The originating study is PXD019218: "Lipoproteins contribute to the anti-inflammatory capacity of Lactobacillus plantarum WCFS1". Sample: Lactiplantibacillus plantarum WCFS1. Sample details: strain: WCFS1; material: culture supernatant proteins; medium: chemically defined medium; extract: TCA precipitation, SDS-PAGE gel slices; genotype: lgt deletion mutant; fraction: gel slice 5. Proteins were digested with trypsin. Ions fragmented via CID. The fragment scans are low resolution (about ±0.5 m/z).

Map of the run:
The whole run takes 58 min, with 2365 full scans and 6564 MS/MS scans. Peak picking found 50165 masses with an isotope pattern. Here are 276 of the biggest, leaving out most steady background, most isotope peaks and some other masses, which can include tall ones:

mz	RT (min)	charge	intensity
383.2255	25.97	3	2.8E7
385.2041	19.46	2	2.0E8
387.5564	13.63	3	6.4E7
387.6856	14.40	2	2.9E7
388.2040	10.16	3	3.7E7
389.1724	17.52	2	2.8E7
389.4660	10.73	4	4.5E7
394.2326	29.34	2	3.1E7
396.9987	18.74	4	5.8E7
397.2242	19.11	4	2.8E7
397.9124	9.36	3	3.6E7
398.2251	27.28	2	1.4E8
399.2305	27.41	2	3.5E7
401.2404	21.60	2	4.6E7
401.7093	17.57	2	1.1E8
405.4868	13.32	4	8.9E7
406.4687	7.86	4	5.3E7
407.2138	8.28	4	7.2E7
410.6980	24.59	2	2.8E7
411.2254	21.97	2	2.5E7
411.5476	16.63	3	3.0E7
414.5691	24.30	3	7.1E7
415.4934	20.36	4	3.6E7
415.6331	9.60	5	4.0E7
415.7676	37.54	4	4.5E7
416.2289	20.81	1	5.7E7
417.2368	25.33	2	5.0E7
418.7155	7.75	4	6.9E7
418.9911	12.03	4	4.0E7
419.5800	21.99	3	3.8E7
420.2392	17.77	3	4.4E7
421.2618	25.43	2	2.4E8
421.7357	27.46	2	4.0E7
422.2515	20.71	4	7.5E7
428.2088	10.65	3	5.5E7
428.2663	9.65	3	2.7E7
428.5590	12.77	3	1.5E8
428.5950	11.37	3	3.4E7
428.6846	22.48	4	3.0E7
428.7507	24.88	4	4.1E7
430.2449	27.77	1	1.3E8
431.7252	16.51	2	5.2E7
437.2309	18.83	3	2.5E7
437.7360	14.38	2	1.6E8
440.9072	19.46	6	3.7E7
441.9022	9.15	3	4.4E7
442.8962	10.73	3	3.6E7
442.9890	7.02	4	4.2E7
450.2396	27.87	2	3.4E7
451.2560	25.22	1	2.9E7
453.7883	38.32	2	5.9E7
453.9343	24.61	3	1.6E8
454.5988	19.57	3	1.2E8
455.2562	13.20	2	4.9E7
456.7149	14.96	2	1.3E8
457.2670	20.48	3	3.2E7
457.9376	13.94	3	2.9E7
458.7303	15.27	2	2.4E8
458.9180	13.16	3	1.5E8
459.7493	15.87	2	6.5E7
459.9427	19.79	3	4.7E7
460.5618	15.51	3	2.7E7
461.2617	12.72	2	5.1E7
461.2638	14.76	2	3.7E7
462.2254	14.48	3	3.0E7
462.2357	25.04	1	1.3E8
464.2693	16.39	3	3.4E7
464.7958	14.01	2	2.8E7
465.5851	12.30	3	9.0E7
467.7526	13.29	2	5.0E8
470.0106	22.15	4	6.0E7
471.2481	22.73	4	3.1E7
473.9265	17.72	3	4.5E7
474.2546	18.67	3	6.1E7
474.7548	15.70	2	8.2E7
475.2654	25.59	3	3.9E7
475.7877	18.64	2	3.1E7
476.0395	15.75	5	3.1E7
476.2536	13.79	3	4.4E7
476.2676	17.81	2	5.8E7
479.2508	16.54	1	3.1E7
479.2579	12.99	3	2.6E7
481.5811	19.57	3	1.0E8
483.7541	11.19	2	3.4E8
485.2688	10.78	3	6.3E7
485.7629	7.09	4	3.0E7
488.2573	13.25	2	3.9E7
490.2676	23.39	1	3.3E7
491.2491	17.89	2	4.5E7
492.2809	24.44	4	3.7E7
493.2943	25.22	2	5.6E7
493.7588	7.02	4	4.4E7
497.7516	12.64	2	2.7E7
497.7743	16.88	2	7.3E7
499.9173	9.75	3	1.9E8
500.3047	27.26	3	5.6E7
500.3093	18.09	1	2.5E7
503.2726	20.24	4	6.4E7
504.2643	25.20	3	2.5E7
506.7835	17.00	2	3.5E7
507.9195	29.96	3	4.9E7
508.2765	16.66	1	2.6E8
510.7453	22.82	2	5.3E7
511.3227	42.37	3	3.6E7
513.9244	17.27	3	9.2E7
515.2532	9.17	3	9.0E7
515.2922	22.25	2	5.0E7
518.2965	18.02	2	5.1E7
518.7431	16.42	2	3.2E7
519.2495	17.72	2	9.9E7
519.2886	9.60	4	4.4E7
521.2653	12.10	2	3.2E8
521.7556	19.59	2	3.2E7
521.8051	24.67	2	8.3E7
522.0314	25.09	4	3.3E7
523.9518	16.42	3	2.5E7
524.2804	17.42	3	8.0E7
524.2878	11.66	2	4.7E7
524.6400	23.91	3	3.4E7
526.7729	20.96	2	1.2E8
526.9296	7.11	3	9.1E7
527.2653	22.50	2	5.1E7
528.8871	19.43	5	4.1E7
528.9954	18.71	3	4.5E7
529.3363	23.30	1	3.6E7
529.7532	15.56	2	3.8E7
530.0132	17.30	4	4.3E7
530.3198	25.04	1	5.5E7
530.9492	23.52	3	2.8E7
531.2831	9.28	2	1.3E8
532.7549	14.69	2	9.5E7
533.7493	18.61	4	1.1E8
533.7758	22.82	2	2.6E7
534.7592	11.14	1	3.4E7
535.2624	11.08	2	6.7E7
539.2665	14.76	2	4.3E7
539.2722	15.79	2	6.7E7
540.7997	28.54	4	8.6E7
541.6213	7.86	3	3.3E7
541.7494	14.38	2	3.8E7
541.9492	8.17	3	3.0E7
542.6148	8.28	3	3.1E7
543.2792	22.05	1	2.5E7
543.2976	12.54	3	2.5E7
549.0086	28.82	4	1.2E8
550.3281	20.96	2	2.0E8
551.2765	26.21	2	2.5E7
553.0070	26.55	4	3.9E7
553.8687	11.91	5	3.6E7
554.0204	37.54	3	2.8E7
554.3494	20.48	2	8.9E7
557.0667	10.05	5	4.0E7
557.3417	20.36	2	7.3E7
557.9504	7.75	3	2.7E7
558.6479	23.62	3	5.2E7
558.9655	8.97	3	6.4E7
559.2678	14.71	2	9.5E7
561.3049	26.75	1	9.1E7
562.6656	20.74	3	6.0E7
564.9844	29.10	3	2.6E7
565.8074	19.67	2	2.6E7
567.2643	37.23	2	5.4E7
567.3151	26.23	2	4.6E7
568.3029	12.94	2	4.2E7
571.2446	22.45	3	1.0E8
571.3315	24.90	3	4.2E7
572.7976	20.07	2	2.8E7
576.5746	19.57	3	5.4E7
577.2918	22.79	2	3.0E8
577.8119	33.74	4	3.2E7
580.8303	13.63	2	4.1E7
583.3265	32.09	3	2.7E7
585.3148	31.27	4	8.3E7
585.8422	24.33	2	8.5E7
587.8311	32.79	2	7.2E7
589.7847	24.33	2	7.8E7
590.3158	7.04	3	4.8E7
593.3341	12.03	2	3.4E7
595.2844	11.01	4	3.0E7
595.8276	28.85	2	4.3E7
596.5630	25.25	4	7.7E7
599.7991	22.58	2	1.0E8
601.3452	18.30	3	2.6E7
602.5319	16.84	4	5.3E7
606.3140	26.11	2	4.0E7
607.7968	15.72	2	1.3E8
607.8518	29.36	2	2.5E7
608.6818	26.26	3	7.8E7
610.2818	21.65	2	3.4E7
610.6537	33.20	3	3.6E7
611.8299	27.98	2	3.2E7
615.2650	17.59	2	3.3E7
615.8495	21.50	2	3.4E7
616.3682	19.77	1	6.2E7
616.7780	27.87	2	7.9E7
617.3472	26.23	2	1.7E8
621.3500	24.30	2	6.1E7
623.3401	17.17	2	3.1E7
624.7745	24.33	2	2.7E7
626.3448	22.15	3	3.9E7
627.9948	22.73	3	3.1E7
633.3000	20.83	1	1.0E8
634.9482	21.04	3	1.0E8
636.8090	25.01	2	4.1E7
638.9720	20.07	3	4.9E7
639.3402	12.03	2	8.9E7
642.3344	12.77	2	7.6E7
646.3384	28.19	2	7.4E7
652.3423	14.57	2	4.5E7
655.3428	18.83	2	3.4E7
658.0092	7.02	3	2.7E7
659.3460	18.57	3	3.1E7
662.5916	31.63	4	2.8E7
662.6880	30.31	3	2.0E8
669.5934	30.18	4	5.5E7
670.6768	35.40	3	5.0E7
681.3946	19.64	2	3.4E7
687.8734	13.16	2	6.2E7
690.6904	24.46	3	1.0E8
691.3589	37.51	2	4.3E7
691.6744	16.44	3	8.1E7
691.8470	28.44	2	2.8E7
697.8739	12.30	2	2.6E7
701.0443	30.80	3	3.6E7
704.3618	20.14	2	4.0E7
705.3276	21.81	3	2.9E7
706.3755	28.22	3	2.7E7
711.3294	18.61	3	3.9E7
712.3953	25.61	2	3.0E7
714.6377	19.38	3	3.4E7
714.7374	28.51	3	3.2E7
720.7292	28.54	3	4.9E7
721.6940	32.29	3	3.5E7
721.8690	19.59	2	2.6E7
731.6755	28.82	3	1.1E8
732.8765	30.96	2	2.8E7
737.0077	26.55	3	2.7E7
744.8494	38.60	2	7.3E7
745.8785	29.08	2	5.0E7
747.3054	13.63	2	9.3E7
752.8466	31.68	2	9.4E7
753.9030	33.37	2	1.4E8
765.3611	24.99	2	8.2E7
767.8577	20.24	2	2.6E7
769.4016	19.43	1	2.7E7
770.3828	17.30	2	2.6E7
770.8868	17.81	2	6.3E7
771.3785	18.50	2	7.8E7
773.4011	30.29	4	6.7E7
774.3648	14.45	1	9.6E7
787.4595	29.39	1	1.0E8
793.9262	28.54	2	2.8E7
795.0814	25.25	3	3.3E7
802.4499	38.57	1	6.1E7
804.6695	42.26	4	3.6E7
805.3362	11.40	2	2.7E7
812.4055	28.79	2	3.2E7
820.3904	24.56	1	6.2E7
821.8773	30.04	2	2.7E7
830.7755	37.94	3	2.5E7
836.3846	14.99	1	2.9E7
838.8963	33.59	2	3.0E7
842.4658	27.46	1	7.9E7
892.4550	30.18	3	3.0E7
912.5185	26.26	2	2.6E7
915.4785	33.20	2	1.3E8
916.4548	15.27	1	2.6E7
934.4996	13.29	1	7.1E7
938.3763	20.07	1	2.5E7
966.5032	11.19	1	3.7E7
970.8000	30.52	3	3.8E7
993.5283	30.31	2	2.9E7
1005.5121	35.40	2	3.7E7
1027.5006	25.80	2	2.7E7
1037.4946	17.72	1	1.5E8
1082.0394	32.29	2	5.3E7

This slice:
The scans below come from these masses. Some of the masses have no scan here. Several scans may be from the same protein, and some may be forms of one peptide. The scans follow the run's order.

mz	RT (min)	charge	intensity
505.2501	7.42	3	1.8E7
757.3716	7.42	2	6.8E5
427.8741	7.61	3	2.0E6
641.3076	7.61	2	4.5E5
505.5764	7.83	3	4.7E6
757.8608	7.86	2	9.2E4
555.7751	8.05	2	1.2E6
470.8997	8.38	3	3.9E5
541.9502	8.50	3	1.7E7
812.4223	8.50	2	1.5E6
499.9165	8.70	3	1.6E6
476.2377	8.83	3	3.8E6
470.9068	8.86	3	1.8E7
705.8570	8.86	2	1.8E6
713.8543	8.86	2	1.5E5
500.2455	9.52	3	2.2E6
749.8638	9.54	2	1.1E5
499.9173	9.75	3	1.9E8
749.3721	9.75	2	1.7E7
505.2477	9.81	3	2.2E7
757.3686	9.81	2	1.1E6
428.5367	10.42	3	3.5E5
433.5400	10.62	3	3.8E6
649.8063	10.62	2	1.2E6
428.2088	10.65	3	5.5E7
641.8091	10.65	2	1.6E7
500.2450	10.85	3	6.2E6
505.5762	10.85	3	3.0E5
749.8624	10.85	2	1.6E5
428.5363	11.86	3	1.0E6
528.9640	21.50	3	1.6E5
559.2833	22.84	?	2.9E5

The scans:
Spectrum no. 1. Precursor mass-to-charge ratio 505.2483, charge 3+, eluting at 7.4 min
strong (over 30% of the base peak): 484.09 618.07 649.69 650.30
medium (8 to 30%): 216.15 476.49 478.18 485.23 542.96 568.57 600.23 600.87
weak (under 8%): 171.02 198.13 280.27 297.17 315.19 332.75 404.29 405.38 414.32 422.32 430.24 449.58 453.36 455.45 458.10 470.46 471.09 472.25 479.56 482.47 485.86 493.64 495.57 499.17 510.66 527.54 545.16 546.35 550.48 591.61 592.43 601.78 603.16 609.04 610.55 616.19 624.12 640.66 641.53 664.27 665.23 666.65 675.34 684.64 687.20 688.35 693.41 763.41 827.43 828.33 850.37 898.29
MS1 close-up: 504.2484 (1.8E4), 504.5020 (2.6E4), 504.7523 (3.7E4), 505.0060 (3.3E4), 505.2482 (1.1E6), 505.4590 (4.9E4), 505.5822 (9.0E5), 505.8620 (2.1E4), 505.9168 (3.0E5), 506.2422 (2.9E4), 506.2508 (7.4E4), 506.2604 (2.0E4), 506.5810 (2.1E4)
Possible peptides:
  SKVDDAAYNKQM(ox)K (very high, 99%)
Identified fragments: y11++ = 649.69; y10++ = 600.23; y9++ = 542.96; y12+++ or y8-H2O++ = 476.49; b2 = 216.15; b5 = 545.16; b7 = 687.20; y5 = 664.27; y6 = 827.43; y6++ = 414.32; b3 = 315.19; b2-H2O = 198.13; b4 = 430.24; b3-H2O = 297.17; b7 13C = 688.35; y5 13C = 665.23; y6 13C = 828.33; b5 13C = 546.35

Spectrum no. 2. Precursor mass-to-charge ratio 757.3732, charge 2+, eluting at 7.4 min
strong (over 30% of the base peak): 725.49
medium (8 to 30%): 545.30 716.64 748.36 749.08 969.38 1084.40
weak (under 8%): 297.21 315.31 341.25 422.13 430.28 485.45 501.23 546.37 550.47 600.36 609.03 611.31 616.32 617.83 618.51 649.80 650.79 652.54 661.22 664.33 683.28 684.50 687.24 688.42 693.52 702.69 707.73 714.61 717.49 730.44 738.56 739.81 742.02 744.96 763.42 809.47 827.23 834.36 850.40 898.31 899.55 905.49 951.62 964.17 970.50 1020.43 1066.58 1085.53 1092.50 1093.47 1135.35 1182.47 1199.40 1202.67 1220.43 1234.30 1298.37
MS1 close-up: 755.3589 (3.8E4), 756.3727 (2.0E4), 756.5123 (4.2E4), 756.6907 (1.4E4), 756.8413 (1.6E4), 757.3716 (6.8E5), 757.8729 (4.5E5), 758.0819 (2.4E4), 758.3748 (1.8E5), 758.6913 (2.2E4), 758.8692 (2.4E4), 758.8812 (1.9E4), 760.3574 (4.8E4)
The same neutral mass as scan 1, in a different charge state and at about the same time. Recurring here: scan 1's b3, b4, b5, b7, y5, y6, y10++ and y11++.
Possible peptides:
  SKVDDAAYNKQM(ox)K (very high, 99%)
Identified fragments: parent-H2O++ = 748.36; y8 = 969.38; b5 = 545.30; y9 = 1084.40; y11++ = 649.80; b10 = 1092.50; y10 = 1199.40; b4 = 430.28; y6 = 827.23; b8 = 850.40; b7 = 687.24; y7 = 898.31; y5 = 664.33; b6 = 616.32; y8 13C = 970.50; b11-H2O = 1202.67; y10++ = 600.36; y4 = 550.47; b3 = 315.31; y9 13C = 1085.53; y11 = 1298.37; b5 13C = 546.37; b10 13C = 1093.47; b7 13C = 688.42

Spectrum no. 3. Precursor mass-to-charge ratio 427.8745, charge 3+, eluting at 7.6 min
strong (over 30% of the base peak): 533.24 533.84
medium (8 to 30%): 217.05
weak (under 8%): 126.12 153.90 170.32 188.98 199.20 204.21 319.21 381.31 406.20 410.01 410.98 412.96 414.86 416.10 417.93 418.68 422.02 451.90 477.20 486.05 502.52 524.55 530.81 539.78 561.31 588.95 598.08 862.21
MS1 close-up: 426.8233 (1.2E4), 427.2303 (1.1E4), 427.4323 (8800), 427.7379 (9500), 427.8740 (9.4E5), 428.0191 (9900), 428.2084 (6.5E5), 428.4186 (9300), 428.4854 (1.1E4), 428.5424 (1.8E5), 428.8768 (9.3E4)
Possible peptides:
  SEYNQVNKN(deam)GK (high, 95%)
Identified fragments: y9++ = 533.24; b2 = 217.05; a2 = 188.98; y8++ = 451.90; parent-H2O+++ = 422.02; y10++ = 598.08; y2 = 204.21; b9++ = 539.78; y10-H2O++ = 588.95; y5 = 561.31

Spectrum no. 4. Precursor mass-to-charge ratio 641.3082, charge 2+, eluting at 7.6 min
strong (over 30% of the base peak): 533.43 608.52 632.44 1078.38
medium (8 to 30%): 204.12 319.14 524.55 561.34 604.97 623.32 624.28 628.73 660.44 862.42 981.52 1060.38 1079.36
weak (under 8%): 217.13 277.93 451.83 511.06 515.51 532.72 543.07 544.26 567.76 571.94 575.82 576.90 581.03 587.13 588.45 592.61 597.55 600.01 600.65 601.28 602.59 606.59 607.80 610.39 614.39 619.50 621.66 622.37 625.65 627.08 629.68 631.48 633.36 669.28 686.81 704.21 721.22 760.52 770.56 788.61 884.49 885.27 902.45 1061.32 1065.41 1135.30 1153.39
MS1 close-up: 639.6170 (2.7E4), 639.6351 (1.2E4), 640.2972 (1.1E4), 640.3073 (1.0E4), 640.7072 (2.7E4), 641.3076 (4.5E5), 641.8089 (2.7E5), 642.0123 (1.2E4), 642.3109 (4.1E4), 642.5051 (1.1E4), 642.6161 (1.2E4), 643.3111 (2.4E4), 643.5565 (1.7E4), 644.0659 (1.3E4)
The same neutral mass as scan 3, in a different charge state and at about the same time. Shared peaks include scan 3's b2, y2, y5 and y9++.
Possible peptides:
  SEYNQVNKN(deam)GK (very high, 99%)
Identified fragments: b9 = 1078.38; parent-H2O++ = 632.44; y9++ = 533.43; y2 = 204.12; y5 = 561.34; y3 = 319.14; y6 = 660.44; b9 13C = 1079.36; b9-H2O = 1060.38; y8 = 902.45; y9 = 1065.41; b6 = 721.22; b5 = 622.37; b2 = 217.13; b6-NH3 = 704.21

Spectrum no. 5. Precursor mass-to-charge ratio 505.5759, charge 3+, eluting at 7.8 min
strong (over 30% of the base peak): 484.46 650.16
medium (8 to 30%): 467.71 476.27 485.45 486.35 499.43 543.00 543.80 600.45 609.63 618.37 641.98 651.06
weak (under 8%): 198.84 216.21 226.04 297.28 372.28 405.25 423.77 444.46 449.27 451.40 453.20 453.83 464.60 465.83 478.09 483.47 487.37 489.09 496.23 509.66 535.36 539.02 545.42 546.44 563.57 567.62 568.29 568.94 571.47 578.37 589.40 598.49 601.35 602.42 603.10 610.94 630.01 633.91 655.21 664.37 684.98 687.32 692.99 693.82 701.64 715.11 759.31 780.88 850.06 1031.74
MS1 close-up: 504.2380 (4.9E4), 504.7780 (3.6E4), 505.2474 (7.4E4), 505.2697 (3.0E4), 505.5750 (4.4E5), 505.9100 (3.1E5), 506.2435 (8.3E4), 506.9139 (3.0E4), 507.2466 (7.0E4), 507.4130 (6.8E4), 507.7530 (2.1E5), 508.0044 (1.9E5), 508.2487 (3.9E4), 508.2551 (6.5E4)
Possible peptides:
  SKVDDAAYNKQM(ox)K via the M+1 peak (low, 60%)
  SKVDDAAYNKQ(deam)M(ox)K (very low, 15%)
  SKVDDAAYN(deam)KQM(ox)K (very low, 10%)
Identified fragments, assuming the first: y11++ = 650.16; y10++ = 600.45; y9++ = 543.00; parent-H2O+++ = 499.43; y12+++ or y8-H2O++ = 476.27; b2 = 216.21; b11++ = 610.94; b7 = 687.32; y5 = 664.37

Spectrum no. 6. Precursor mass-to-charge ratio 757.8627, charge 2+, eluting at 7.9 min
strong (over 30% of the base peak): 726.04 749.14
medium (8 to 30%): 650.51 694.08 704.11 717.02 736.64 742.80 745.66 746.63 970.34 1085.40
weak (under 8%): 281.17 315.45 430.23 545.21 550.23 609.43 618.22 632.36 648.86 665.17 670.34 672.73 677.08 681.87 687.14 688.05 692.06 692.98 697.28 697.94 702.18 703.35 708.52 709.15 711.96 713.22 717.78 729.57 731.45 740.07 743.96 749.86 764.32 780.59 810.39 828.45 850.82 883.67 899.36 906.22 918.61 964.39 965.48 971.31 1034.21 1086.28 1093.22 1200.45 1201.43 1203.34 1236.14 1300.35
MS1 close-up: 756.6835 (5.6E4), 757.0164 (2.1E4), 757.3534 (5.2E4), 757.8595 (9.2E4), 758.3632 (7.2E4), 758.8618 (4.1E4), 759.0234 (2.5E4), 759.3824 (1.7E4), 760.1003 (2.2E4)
Relative to scan 2, this peptide measures about 0.98 Da heavier. The peaks in common include scan 2's b4, b5 and y4.
Possible peptides:
  SKVDDAAYN(deam)KQM(ox)K (high, 95%)
Identified fragments: parent-H2O++ = 749.14; y8 = 970.34; y11++ = 650.51; y9 = 1085.40; b5 = 545.21; b4 = 430.23; y9 13C = 1086.28; y8 13C = 971.31; y10 = 1200.45; y5 = 665.17; b9 = 965.48; y6 = 828.45; y10 13C = 1201.43; y7 = 899.36; y4 = 550.23

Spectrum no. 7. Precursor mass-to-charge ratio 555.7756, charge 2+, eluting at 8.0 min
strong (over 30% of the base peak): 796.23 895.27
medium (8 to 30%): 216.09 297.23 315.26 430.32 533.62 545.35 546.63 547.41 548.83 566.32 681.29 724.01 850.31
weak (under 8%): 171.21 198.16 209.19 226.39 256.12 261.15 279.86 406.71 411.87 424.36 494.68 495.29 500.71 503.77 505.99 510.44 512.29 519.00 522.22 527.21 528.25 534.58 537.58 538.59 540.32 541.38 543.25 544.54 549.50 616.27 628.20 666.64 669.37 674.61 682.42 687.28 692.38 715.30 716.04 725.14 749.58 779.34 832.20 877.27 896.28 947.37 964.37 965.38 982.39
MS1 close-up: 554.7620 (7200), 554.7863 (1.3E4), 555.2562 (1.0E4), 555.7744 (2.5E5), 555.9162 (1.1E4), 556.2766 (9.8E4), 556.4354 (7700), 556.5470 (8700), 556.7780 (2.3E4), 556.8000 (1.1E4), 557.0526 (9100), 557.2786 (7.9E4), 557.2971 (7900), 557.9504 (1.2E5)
Compared with scan 1, this peptide measures about 403.19 Da lighter. Recurring here: that scan's b2, b3, b4, b5 and b7. Moved by the same mass: scan 1's y5 to 261.15 (y2 here), y6 to 424.36 (y3 here).
Possible peptides:
  SKVDDAAYNK (very high, 99%)
Identified fragments: y8 = 895.27; y7 = 796.23; y5 = 566.32; y6 = 681.29; b5 = 545.35; parent-H2O++ = 546.63; b3 = 315.26; b2 = 216.09; b8 = 850.31; b3-H2O = 297.23; b4 = 430.32; b7 = 687.28; y4 = 495.29; y2 = 261.15; b9 = 964.37; y9++ = 512.29; y3 = 424.36; b6 = 616.27; b5-H2O = 527.21; b2-H2O = 198.16; y8 13C = 896.28; b7-H2O = 669.37; y6 13C = 682.42

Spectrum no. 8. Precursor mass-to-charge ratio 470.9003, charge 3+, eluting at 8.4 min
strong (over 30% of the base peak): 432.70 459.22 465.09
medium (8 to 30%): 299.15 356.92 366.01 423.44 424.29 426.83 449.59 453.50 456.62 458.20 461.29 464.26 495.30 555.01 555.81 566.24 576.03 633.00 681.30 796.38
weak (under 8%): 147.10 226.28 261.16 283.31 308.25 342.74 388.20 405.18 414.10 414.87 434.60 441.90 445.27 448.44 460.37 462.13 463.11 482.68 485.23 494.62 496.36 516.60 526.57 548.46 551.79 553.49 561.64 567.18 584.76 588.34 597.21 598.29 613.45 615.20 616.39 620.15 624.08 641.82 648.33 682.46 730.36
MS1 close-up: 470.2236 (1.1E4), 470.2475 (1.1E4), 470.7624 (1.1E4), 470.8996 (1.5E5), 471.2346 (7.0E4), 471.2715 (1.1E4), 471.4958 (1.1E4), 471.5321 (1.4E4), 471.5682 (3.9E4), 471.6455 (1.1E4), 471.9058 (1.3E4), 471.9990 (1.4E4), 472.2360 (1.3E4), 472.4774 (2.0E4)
Compared with scan 7, the neutral mass is about 300.14 Da heavier. Shared peaks include scan 7's y2, y4, y5, y6 and y7. Moved by the same mass: scan 7's b4 to 730.36 (b7 here).
Possible peptides:
  N(deam)GKSKVDDAAYNK (very high, 98%)
Identified fragments: y12+++ = 432.70; parent-H2O+++ = 465.09; y10++ = 555.81; y5 = 566.24; b7++ = 366.01; y6 = 681.30; y4 = 495.30; b8++ = 423.44; b12++ = 633.00; b11++ = 576.03; b7-H2O++ = 356.92; b6-H2O++ = 299.15; y7 = 796.38; y5 13C = 567.18; b6++ = 308.25; y12++ = 648.33; y6 13C = 682.46; y2 = 261.16; b4 = 388.20; b7 = 730.36; y4 13C = 496.36; y1 = 147.10

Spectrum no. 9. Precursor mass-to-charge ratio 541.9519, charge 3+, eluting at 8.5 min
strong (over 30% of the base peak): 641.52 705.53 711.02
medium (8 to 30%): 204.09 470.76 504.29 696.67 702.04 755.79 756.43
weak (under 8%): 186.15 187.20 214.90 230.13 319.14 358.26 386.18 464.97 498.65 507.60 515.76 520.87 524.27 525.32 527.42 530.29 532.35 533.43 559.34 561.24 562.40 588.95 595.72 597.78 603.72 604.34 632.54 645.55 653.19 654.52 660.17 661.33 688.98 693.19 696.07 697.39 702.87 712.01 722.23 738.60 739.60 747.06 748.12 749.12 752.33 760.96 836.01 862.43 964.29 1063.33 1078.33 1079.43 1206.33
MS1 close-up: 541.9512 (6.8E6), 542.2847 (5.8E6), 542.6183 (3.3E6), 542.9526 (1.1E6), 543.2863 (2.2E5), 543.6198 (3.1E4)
Relative to scan 4, the neutral mass is about 342.23 Da heavier. Shared peaks include scan 4's y2, y5, y6 and y9++.
Possible peptides:
  ITKSEYNQVNKN(deam)GK (very high, 99%)
Identified fragments: b12++ = 711.02; y12++ = 705.53; y11++ = 641.52; b12-H2O++ = 702.04; y13++ = 755.79; y2 = 204.09; y12-H2O++ or y12-NH3++ = 696.67; y12+++ = 470.76; y13+++ = 504.29; y5 = 561.24; y9++ = 533.43; y6 = 660.17; b6 = 722.23; y2-H2O = 186.15; y10++ = 597.78; y6 13C = 661.33; y5 13C = 562.40

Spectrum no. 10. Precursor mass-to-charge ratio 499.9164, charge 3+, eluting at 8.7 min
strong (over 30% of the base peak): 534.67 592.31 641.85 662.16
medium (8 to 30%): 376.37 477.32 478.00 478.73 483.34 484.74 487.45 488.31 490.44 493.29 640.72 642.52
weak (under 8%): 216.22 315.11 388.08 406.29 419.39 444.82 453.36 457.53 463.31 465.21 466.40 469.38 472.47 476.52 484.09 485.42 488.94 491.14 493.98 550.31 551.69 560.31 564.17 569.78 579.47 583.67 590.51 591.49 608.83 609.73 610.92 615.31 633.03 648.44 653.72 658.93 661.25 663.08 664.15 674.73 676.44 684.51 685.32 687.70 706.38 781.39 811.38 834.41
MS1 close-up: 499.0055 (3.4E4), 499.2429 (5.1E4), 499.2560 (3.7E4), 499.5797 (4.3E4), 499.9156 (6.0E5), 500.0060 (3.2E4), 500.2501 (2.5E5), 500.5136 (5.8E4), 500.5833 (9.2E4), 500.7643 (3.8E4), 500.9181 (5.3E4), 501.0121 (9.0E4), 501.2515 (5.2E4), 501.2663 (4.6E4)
Relative to scan 1, the neutral mass is about 16.00 Da lighter. The peaks in common include scan 1's b2 and b3. Shifted by that mass, divided by the ion's charge: that scan's y5 to 648.44, y6 to 811.38, y9++ to 534.67, y10++ to 592.31, y11++ to 641.85.
Possible peptides:
  SKVDDAAYNKQMK (very high, 99%)
Identified fragments: y11++ = 641.85; y9++ = 534.67; y10++ = 592.31; y8++ = 477.32; b2 = 216.22; y6 = 811.38; b3 = 315.11; y5 = 648.44

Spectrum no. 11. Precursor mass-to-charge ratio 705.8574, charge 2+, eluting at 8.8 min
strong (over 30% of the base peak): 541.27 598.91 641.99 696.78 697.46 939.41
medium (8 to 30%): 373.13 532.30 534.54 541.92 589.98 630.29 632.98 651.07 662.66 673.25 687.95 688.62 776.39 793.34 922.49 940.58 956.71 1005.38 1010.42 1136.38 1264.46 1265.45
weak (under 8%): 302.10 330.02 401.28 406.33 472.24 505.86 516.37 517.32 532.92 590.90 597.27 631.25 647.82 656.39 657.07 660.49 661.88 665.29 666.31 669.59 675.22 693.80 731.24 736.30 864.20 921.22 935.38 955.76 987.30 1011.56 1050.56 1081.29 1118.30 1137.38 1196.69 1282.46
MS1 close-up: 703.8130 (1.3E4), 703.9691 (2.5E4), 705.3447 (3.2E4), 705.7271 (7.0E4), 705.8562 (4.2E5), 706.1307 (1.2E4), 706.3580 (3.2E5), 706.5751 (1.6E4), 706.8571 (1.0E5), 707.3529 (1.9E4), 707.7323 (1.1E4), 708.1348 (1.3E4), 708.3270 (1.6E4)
Possible peptides:
  VDDAAYNKQMKK (very high, 99%)
Identified fragments: y10++ = 598.91; y9++ = 541.27; parent-H2O++ = 696.78; y7 = 939.41; b10 = 1136.38; y6 = 776.39; y8 = 1010.42; b11 = 1264.46; a4 = 373.13; b9 = 1005.38; y7 13C = 940.58; b11 13C = 1265.45; y7-NH3 = 922.49; b11++ = 632.98; y11++ = 656.39; y8++ = 505.86; b10 13C = 1137.38; y8 13C = 1011.56; a3 = 302.10; b9-H2O = 987.30; b3 = 330.02; b5 = 472.24; b7-H2O = 731.24

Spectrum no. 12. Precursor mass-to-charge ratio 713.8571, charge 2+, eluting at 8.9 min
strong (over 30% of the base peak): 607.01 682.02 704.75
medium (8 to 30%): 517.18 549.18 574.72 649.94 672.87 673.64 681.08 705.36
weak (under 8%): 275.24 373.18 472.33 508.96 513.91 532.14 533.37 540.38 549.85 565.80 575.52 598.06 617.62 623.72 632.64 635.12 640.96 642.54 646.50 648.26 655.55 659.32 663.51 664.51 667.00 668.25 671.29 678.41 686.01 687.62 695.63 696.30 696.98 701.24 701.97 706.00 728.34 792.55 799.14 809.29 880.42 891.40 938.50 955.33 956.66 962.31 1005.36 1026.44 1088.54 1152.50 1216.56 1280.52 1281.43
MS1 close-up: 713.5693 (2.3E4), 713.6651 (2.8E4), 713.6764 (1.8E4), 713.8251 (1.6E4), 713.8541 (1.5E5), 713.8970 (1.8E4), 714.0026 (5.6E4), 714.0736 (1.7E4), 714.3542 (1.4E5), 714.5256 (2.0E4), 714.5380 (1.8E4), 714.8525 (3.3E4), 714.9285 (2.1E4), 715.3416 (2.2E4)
Against scan 11, this peptide measures about 16.00 Da heavier. The peaks in common include scan 11's b9. Shifted by that mass, divided by the ion's charge: scan 11's b10 to 1152.50, b11 to 1280.52, y7 to 955.33, y8 to 1026.44, y9++ to 549.18.
Possible peptides:
  VDDAAYNKQM(ox)KK (very high, 99%)
Identified fragments: parent-H2O++ = 704.75; y10++ = 607.01; y9++ = 549.18; y7 = 955.33; y8 = 1026.44; a4 = 373.18; b10 = 1152.50; y4-H2O = 532.14; y5 = 678.41; b9 = 1005.36; b6 = 635.12; b11 = 1280.52; b11 13C = 1281.43; y2 = 275.24

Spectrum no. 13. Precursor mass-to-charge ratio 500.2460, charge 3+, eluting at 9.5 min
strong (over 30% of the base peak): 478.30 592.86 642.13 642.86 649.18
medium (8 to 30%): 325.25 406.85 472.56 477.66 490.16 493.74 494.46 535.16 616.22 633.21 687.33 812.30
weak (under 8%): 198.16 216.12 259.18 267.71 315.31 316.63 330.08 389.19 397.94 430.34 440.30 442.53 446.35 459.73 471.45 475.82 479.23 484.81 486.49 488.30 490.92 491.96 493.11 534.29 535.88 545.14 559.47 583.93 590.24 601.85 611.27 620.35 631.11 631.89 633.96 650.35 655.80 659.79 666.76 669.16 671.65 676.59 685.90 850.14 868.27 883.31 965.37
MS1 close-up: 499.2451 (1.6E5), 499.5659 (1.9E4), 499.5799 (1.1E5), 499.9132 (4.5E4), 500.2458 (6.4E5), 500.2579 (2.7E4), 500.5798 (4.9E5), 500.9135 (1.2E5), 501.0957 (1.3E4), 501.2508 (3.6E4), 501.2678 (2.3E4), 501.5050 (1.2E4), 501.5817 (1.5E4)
Relative to scan 10, this peptide measures about 0.99 Da heavier. The peaks in common include scan 10's b2, y8++, y9++ and y11++.
Possible peptides:
  SKVDDAAYN(deam)KQMK (very high, 99%)
Identified fragments: y11++ = 642.13; y10++ = 592.86; y5 = 649.18; y8++ = 477.66; b7 = 687.33; y6++ = 406.85; y9++ = 535.16; y6 = 812.30; parent-H2O+++ = 494.46; b6 = 616.22; y11-H2O++ = 633.21; y5++ = 325.25; b5 = 545.14; b2 = 216.12; y4 = 534.29; y5 13C = 650.35; b9 = 965.37; b11++ = 611.27; y7 = 883.31

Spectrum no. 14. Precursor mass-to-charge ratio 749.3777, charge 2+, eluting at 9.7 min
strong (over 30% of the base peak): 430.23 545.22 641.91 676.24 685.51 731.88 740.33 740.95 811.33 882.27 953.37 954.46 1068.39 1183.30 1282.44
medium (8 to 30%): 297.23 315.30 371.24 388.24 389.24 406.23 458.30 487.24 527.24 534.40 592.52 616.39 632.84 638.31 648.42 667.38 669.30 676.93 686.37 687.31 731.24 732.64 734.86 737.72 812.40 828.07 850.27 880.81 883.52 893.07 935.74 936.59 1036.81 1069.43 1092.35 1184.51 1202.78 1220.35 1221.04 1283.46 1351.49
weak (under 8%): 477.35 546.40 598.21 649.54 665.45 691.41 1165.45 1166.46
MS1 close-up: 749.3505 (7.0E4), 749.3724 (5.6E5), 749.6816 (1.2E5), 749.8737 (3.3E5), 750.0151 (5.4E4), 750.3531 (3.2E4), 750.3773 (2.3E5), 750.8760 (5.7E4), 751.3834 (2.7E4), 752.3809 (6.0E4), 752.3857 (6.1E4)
Same neutral mass as scan 10, at another charge. The peaks in common include scan 10's b3, y5, y6, y8++ and y11++.
Possible peptides:
  SKVDDAAYNKQMK (very high, 99%)
Identified fragments: y8 = 953.37; y11++ = 641.91; parent-H2O++ = 740.33; y9 = 1068.39; b5 = 545.22; y10 = 1183.30; y6 = 811.33; y7 = 882.27; b4 = 430.23; y11 = 1282.44; y8 13C = 954.46; b12++ = 676.24; y5 = 648.42; y4 or y9++ = 534.40; y9 13C = 1069.43; b10 = 1092.35; b3-H2O = 297.23; b12 = 1351.49; b7 = 687.31; b8 = 850.27; b3 = 315.30; b5-H2O = 527.24; y11 13C = 1283.46; b11 = 1220.35; y3-H2O = 388.24; y3 or y6++ = 406.23; y6 13C = 812.40; b7-H2O = 669.30; b6-H2O = 598.21; y8++ = 477.35; y10-H2O = 1165.45; b5 13C = 546.40; y5 13C = 649.54

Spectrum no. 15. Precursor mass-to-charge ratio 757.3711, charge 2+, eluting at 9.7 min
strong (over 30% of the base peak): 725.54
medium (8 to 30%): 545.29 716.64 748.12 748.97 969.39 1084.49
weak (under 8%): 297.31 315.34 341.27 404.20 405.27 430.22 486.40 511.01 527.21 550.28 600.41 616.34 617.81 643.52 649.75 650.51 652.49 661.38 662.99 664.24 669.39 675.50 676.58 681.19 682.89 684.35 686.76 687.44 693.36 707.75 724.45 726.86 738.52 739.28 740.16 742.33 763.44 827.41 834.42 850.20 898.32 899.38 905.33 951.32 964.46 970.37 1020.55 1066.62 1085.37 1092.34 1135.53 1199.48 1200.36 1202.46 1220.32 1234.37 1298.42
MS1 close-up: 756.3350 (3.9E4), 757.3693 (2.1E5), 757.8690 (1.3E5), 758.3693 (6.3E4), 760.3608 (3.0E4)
Same precursor as scan 2, but 2 min later. Recurring here: that scan's y6, y7, y8, y9, y10, y10++, y11 and y11++.
Possible peptides:
  SKVDDAAYNKQM(ox)K (very high, 99%)
Identified fragments: parent-H2O++ = 748.12; y8 = 969.39; b5 = 545.29; y9 = 1084.49; y11++ = 649.75; b4 = 430.22; y6 = 827.41; y10 = 1199.48; b10 = 1092.34; y7 = 898.32; b8 = 850.20; y5 = 664.24; b7 = 687.44; b11-H2O = 1202.46; b6 = 616.34; y8 13C = 970.37; y10++ = 600.41; b9 = 964.46; y11 = 1298.42; b3-H2O = 297.31; b5-H2O = 527.21; y3-H2O = 404.20; y9 13C = 1085.37; y7 13C = 899.38; y10 13C = 1200.36

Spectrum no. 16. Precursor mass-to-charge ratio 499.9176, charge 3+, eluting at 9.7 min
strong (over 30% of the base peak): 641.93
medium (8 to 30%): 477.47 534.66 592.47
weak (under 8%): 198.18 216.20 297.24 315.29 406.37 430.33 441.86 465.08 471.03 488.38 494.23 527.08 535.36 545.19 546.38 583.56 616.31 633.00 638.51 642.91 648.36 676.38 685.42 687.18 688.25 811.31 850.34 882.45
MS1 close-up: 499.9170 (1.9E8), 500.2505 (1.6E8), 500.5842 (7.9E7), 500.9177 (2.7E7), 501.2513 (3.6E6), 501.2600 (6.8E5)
Same precursor as scan 10. Shared peaks include scan 10's b2, y5, y6, y8++, y9++, y10++ and y11++.
Possible peptides:
  SKVDDAAYNKQMK (very high, 99%)
Identified fragments: y11++ = 641.93; y8++ = 477.47; y10++ = 592.47; y9++ = 534.66; b5 = 545.19; y12+++ = 471.03; b2 = 216.20; y5 = 648.36; y6 = 811.31; y11-H2O++ = 633.00; b7 = 687.18; b12++ = 676.38; b4 = 430.33; y7++ = 441.86; y7 = 882.45; b5 13C = 546.38; b6 = 616.31; b7 13C = 688.25

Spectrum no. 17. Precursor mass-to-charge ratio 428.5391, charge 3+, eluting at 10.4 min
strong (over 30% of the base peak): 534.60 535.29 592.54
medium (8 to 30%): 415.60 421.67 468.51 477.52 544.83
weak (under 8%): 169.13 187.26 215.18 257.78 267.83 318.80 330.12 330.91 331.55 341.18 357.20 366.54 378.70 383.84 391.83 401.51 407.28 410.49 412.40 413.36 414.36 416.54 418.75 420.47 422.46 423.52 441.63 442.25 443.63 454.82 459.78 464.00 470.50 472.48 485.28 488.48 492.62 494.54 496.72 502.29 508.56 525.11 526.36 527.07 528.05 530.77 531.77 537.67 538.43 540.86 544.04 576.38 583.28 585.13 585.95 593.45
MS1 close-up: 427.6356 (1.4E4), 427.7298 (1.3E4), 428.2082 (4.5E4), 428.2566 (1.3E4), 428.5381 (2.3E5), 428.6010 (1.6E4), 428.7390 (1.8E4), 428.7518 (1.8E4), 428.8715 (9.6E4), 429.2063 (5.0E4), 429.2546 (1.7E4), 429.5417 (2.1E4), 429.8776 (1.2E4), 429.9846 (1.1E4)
Relative to scan 13, this peptide measures about 215.12 Da lighter. The peaks in common include that scan's y4, y9++ and y10++. Moved by the same mass: scan 13's b7 to 472.48 (b5 here).
Possible peptides:
  VDDAAYN(deam)KQMK (high, 85%)
Identified fragments: y10++ = 592.54; y4 = 534.60; y9++ = 535.29; b5 = 472.48

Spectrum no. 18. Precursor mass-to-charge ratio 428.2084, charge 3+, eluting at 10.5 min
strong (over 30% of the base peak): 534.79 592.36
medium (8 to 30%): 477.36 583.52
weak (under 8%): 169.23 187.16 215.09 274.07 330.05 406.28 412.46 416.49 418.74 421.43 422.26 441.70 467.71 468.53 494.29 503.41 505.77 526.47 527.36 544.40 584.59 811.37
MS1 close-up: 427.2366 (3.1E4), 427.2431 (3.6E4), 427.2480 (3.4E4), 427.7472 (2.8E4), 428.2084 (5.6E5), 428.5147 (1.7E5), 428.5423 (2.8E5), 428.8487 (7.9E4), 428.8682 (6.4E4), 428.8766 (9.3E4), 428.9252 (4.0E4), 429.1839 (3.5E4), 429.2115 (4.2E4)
Compared with scan 11, the neutral mass is about 128.10 Da lighter. Moved by the same mass, divided by the ion's charge: that scan's y7 to 811.37 (y6 here), y8++ to 441.70 (y7++ here), y9++ to 477.36 (y8++ here), y10++ to 534.79 (y9++ here), y11++ to 592.36 (y10++ here).
Possible peptides:
  VDDAAYNKQMK (very high, 99%)
Identified fragments: y10++ = 592.36; y9++ = 534.79; y8++ = 477.36; y10-H2O++ = 583.52; b2 = 215.09; y7++ = 441.70; a2 = 187.16; parent-H2O+++ = 422.26; y6 = 811.37

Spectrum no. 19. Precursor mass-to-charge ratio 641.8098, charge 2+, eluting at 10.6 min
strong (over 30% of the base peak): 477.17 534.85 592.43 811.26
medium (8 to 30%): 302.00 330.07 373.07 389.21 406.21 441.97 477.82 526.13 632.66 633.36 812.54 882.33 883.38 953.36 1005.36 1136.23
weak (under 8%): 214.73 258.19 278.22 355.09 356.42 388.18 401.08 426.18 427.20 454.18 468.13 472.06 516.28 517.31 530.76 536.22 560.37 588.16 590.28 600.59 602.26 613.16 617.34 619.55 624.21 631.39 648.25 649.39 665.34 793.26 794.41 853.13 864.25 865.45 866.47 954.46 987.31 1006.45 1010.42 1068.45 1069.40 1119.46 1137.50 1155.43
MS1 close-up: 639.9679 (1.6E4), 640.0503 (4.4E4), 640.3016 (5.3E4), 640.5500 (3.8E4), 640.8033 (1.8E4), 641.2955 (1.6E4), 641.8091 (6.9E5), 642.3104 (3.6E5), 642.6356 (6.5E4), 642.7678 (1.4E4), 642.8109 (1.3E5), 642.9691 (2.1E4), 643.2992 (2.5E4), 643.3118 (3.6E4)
The same neutral mass as scan 18, in a different charge state and at about the same time. The peaks in common include scan 18's y6, y7++, y8++, y9++ and y10++.
Possible peptides:
  VDDAAYNKQMK (very high, 99%)
Identified fragments: y9++ = 534.85; y6 = 811.26; y8++ = 477.17; y10++ = 592.43; y7 = 882.33; parent-H2O++ = 632.66; y3 = 406.21; y8 = 953.36; a4 = 373.07; y7++ = 441.97; b9 = 1005.36; y7 13C = 883.38; b3 = 330.07; a3 = 302.00; y5 = 648.25; y9 = 1068.45; y8 13C = 954.46; b9 13C = 1006.45; b9-H2O = 987.31; b5 = 472.06; b10-NH3 = 1119.46; y3-H2O = 388.18; b4 = 401.08; y9 13C = 1069.40; y5 13C = 649.39; b5-H2O = 454.18; y4-H2O = 516.28

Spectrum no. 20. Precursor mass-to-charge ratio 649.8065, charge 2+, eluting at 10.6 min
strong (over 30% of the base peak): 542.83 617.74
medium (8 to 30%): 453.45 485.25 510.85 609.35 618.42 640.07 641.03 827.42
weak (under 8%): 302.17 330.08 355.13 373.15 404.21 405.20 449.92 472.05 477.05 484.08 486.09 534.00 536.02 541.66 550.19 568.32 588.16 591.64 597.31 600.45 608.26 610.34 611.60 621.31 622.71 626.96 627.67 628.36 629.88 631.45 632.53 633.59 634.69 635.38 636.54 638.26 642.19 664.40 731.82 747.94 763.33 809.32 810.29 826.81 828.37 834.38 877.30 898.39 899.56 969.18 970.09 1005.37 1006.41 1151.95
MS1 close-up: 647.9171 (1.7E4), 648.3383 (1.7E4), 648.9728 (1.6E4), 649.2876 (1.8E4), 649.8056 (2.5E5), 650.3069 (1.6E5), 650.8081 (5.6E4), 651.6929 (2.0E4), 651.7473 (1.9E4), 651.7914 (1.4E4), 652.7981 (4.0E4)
Compared with scan 19, the neutral mass is about 15.99 Da heavier. The peaks in common include that scan's b3, b5 and b9. Shifted by that mass, divided by the ion's charge: that scan's y5 to 664.40, y6 to 827.42, y7 to 898.39, y7++ to 449.92, y8++ to 485.25.
Possible peptides:
  VDDAAYNKQM(ox)K (very high, 99%)
Identified fragments: y9++ = 542.83; parent-H2O++ = 641.03; y8++ = 485.25; y6 = 827.42; y10++ = 600.45; y7 = 898.39; y5 = 664.40; a4 = 373.15; y4 = 550.19; y3-H2O = 404.21; y7++ = 449.92; b3 = 330.08; b6 = 635.38; a3 = 302.17; b8 = 877.30; b9 = 1005.37; y6 13C = 828.37; y6-NH3 = 810.29; b5 = 472.05; y6-H2O = 809.32; b9 13C = 1006.41; y7 13C = 899.56

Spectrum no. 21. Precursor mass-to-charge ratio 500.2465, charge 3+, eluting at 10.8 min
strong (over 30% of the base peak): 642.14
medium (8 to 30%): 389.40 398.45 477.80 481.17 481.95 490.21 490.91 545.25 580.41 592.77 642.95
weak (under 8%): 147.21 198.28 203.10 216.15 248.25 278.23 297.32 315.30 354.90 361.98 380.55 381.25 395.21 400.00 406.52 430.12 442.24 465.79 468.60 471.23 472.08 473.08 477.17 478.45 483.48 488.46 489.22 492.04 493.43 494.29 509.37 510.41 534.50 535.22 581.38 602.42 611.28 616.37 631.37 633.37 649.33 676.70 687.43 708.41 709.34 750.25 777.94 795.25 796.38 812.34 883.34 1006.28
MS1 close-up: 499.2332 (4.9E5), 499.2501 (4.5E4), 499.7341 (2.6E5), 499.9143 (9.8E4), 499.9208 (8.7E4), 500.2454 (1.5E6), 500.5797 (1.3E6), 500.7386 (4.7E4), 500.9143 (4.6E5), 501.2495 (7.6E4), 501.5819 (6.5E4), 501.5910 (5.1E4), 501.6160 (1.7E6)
The same precursor as scan 13. The peaks in common include scan 13's b11++, y5, y6, y7, y8++, y9++, y10++ and y11++.
Possible peptides:
  SKVDDAAYN(deam)KQMK (high, 90%)
  SKVDDAAYNKQ(deam)MK (very low, 10%)
Localization is not certain.
Identified fragments, assuming the first: y11++ = 642.14; y8++ = 477.80; y10++ = 592.77; b5 = 545.25; b11++ = 611.28; y9++ = 535.22; y6 = 812.34; b2 = 216.15; y5 = 649.33; y2 = 278.23; y7++ = 442.24; b7 = 687.43; b6 = 616.37; b3 = 315.30; y7 = 883.34; y5-H2O = 631.37; y1 = 147.21

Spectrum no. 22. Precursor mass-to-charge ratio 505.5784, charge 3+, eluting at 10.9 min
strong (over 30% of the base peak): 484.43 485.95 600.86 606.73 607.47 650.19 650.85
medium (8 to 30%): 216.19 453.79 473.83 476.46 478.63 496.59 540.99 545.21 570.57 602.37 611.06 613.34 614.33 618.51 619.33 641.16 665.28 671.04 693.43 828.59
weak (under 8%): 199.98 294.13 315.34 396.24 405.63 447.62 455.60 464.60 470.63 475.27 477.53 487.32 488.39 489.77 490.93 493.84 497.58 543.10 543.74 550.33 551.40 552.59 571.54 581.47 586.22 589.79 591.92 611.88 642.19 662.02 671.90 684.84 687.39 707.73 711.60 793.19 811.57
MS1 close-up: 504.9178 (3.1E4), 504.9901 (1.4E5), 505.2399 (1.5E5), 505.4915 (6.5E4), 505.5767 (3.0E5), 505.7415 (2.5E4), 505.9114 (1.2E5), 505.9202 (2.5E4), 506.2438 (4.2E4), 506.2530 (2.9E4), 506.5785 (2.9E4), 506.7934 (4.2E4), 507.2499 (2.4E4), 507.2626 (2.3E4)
The same neutral mass as scan 6, at another charge, but 3 min later. The peaks in common include scan 6's b5, y4, y5, y6 and y11++.
Possible peptides:
  SKVDDAAYN(deam)KQM(ox)K (moderate, 65%)
  SKVDDAAYNKQ(deam)M(ox)K (very low, 35%)
Localization is not certain.
Identified fragments, assuming the first: y11++ = 650.19; y10++ = 600.86; y8++ = 485.95; y6 = 828.59; b11-H2O++ = 602.37; b5 = 545.21; b2 = 216.19; y5 = 665.28; b7 = 687.39; y4 = 550.33; y2 = 294.13; b12++ = 684.84; b3 = 315.34

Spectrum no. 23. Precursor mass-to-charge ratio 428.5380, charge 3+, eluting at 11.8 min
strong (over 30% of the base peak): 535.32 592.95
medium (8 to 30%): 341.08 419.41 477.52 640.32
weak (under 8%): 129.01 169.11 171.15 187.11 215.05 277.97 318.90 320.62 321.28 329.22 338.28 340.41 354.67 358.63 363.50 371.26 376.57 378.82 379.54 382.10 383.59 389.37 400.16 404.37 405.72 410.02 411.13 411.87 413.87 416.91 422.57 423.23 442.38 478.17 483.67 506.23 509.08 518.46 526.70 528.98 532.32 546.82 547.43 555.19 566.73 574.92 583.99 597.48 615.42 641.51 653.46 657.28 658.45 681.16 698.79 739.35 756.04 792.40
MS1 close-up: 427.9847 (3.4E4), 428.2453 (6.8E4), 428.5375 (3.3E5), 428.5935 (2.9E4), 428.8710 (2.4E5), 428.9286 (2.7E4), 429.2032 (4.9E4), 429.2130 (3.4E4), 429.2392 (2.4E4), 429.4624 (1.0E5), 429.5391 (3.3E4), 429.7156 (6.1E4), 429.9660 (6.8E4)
Compared with scan 13, this peptide measures about 215.12 Da lighter. The peaks in common include scan 13's y8++, y9++ and y10++.
Possible peptides:
  VDDAAYN(deam)KQMK (moderate, 80%)
Identified fragments: y10++ = 592.95; y9++ = 535.32; y8++ = 477.52; b2 = 215.05; a2 = 187.11

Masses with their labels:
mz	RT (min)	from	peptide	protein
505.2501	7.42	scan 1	SKVDDAAYNKQM(ox)K	Lipoprotein, FMN-binding protein (F9UMN8)
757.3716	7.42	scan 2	SKVDDAAYNKQM(ox)K	Lipoprotein, FMN-binding protein (F9UMN8)
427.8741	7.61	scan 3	SEYNQVNKN(deam)GK	Lipoprotein, FMN-binding protein (F9UMN8)
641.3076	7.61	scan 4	SEYNQVNKN(deam)GK	Lipoprotein, FMN-binding protein (F9UMN8)
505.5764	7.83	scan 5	SKVDDAAYNKQM(ox)K via the M+1 peak (modification uncertain)	Lipoprotein, FMN-binding protein (F9UMN8)
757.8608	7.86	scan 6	SKVDDAAYN(deam)KQM(ox)K	Lipoprotein, FMN-binding protein (F9UMN8)
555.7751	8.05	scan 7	SKVDDAAYNK	Lipoprotein, FMN-binding protein (F9UMN8)
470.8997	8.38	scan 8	N(deam)GKSKVDDAAYNK	Lipoprotein, FMN-binding protein (F9UMN8)
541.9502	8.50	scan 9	ITKSEYNQVNKN(deam)GK	Lipoprotein, FMN-binding protein (F9UMN8)
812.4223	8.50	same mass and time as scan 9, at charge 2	ITKSEYNQVNKN(deam)GK	Lipoprotein, FMN-binding protein (F9UMN8)
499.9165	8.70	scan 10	SKVDDAAYNKQMK	Lipoprotein, FMN-binding protein (F9UMN8)
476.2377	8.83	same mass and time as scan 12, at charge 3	VDDAAYNKQM(ox)KK	Lipoprotein, FMN-binding protein (F9UMN8)
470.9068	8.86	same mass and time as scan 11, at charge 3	VDDAAYNKQMKK	Lipoprotein, FMN-binding protein (F9UMN8)
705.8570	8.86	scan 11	VDDAAYNKQMKK	Lipoprotein, FMN-binding protein (F9UMN8)
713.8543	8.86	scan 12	VDDAAYNKQM(ox)KK	Lipoprotein, FMN-binding protein (F9UMN8)
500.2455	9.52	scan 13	SKVDDAAYN(deam)KQMK	Lipoprotein, FMN-binding protein (F9UMN8)
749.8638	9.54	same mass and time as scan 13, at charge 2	SKVDDAAYN(deam)KQMK	Lipoprotein, FMN-binding protein (F9UMN8)
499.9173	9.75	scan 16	SKVDDAAYNKQMK	Lipoprotein, FMN-binding protein (F9UMN8)
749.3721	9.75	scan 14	SKVDDAAYNKQMK	Lipoprotein, FMN-binding protein (F9UMN8)
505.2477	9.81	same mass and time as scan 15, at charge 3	SKVDDAAYNKQM(ox)K	Lipoprotein, FMN-binding protein (F9UMN8)
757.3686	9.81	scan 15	SKVDDAAYNKQM(ox)K	Lipoprotein, FMN-binding protein (F9UMN8)
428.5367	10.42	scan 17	VDDAAYN(deam)KQMK	Lipoprotein, FMN-binding protein (F9UMN8)
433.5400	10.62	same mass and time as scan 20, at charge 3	VDDAAYNKQM(ox)K	Lipoprotein, FMN-binding protein (F9UMN8)
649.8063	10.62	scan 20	VDDAAYNKQM(ox)K	Lipoprotein, FMN-binding protein (F9UMN8)
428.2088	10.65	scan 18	VDDAAYNKQMK	Lipoprotein, FMN-binding protein (F9UMN8)
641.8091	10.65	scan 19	VDDAAYNKQMK	Lipoprotein, FMN-binding protein (F9UMN8)
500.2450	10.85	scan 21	SKVDDAAYN(deam)KQMK (site uncertain)	Lipoprotein, FMN-binding protein (F9UMN8)
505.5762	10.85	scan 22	SKVDDAAYN(deam)KQM(ox)K (site uncertain)	Lipoprotein, FMN-binding protein (F9UMN8)
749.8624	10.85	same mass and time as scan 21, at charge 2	SKVDDAAYN(deam)KQMK (site uncertain)	Lipoprotein, FMN-binding protein (F9UMN8)
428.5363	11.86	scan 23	VDDAAYN(deam)KQMK (uncertain)	Lipoprotein, FMN-binding protein (F9UMN8), if the peptide is right
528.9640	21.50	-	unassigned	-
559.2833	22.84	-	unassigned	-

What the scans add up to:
- Scans 1, 2, 3, 4, 5, 6, 7, 8, 9, 10, 11, 12, 13, 14, 15, 16, 17, 18, 19, 20, 21 and 22: 7 peptides of Lipoprotein, FMN-binding protein (lp_1070, F9UMN8). These scans cover residues 214-241 of its 308 residues. Scan 23 may belong here too.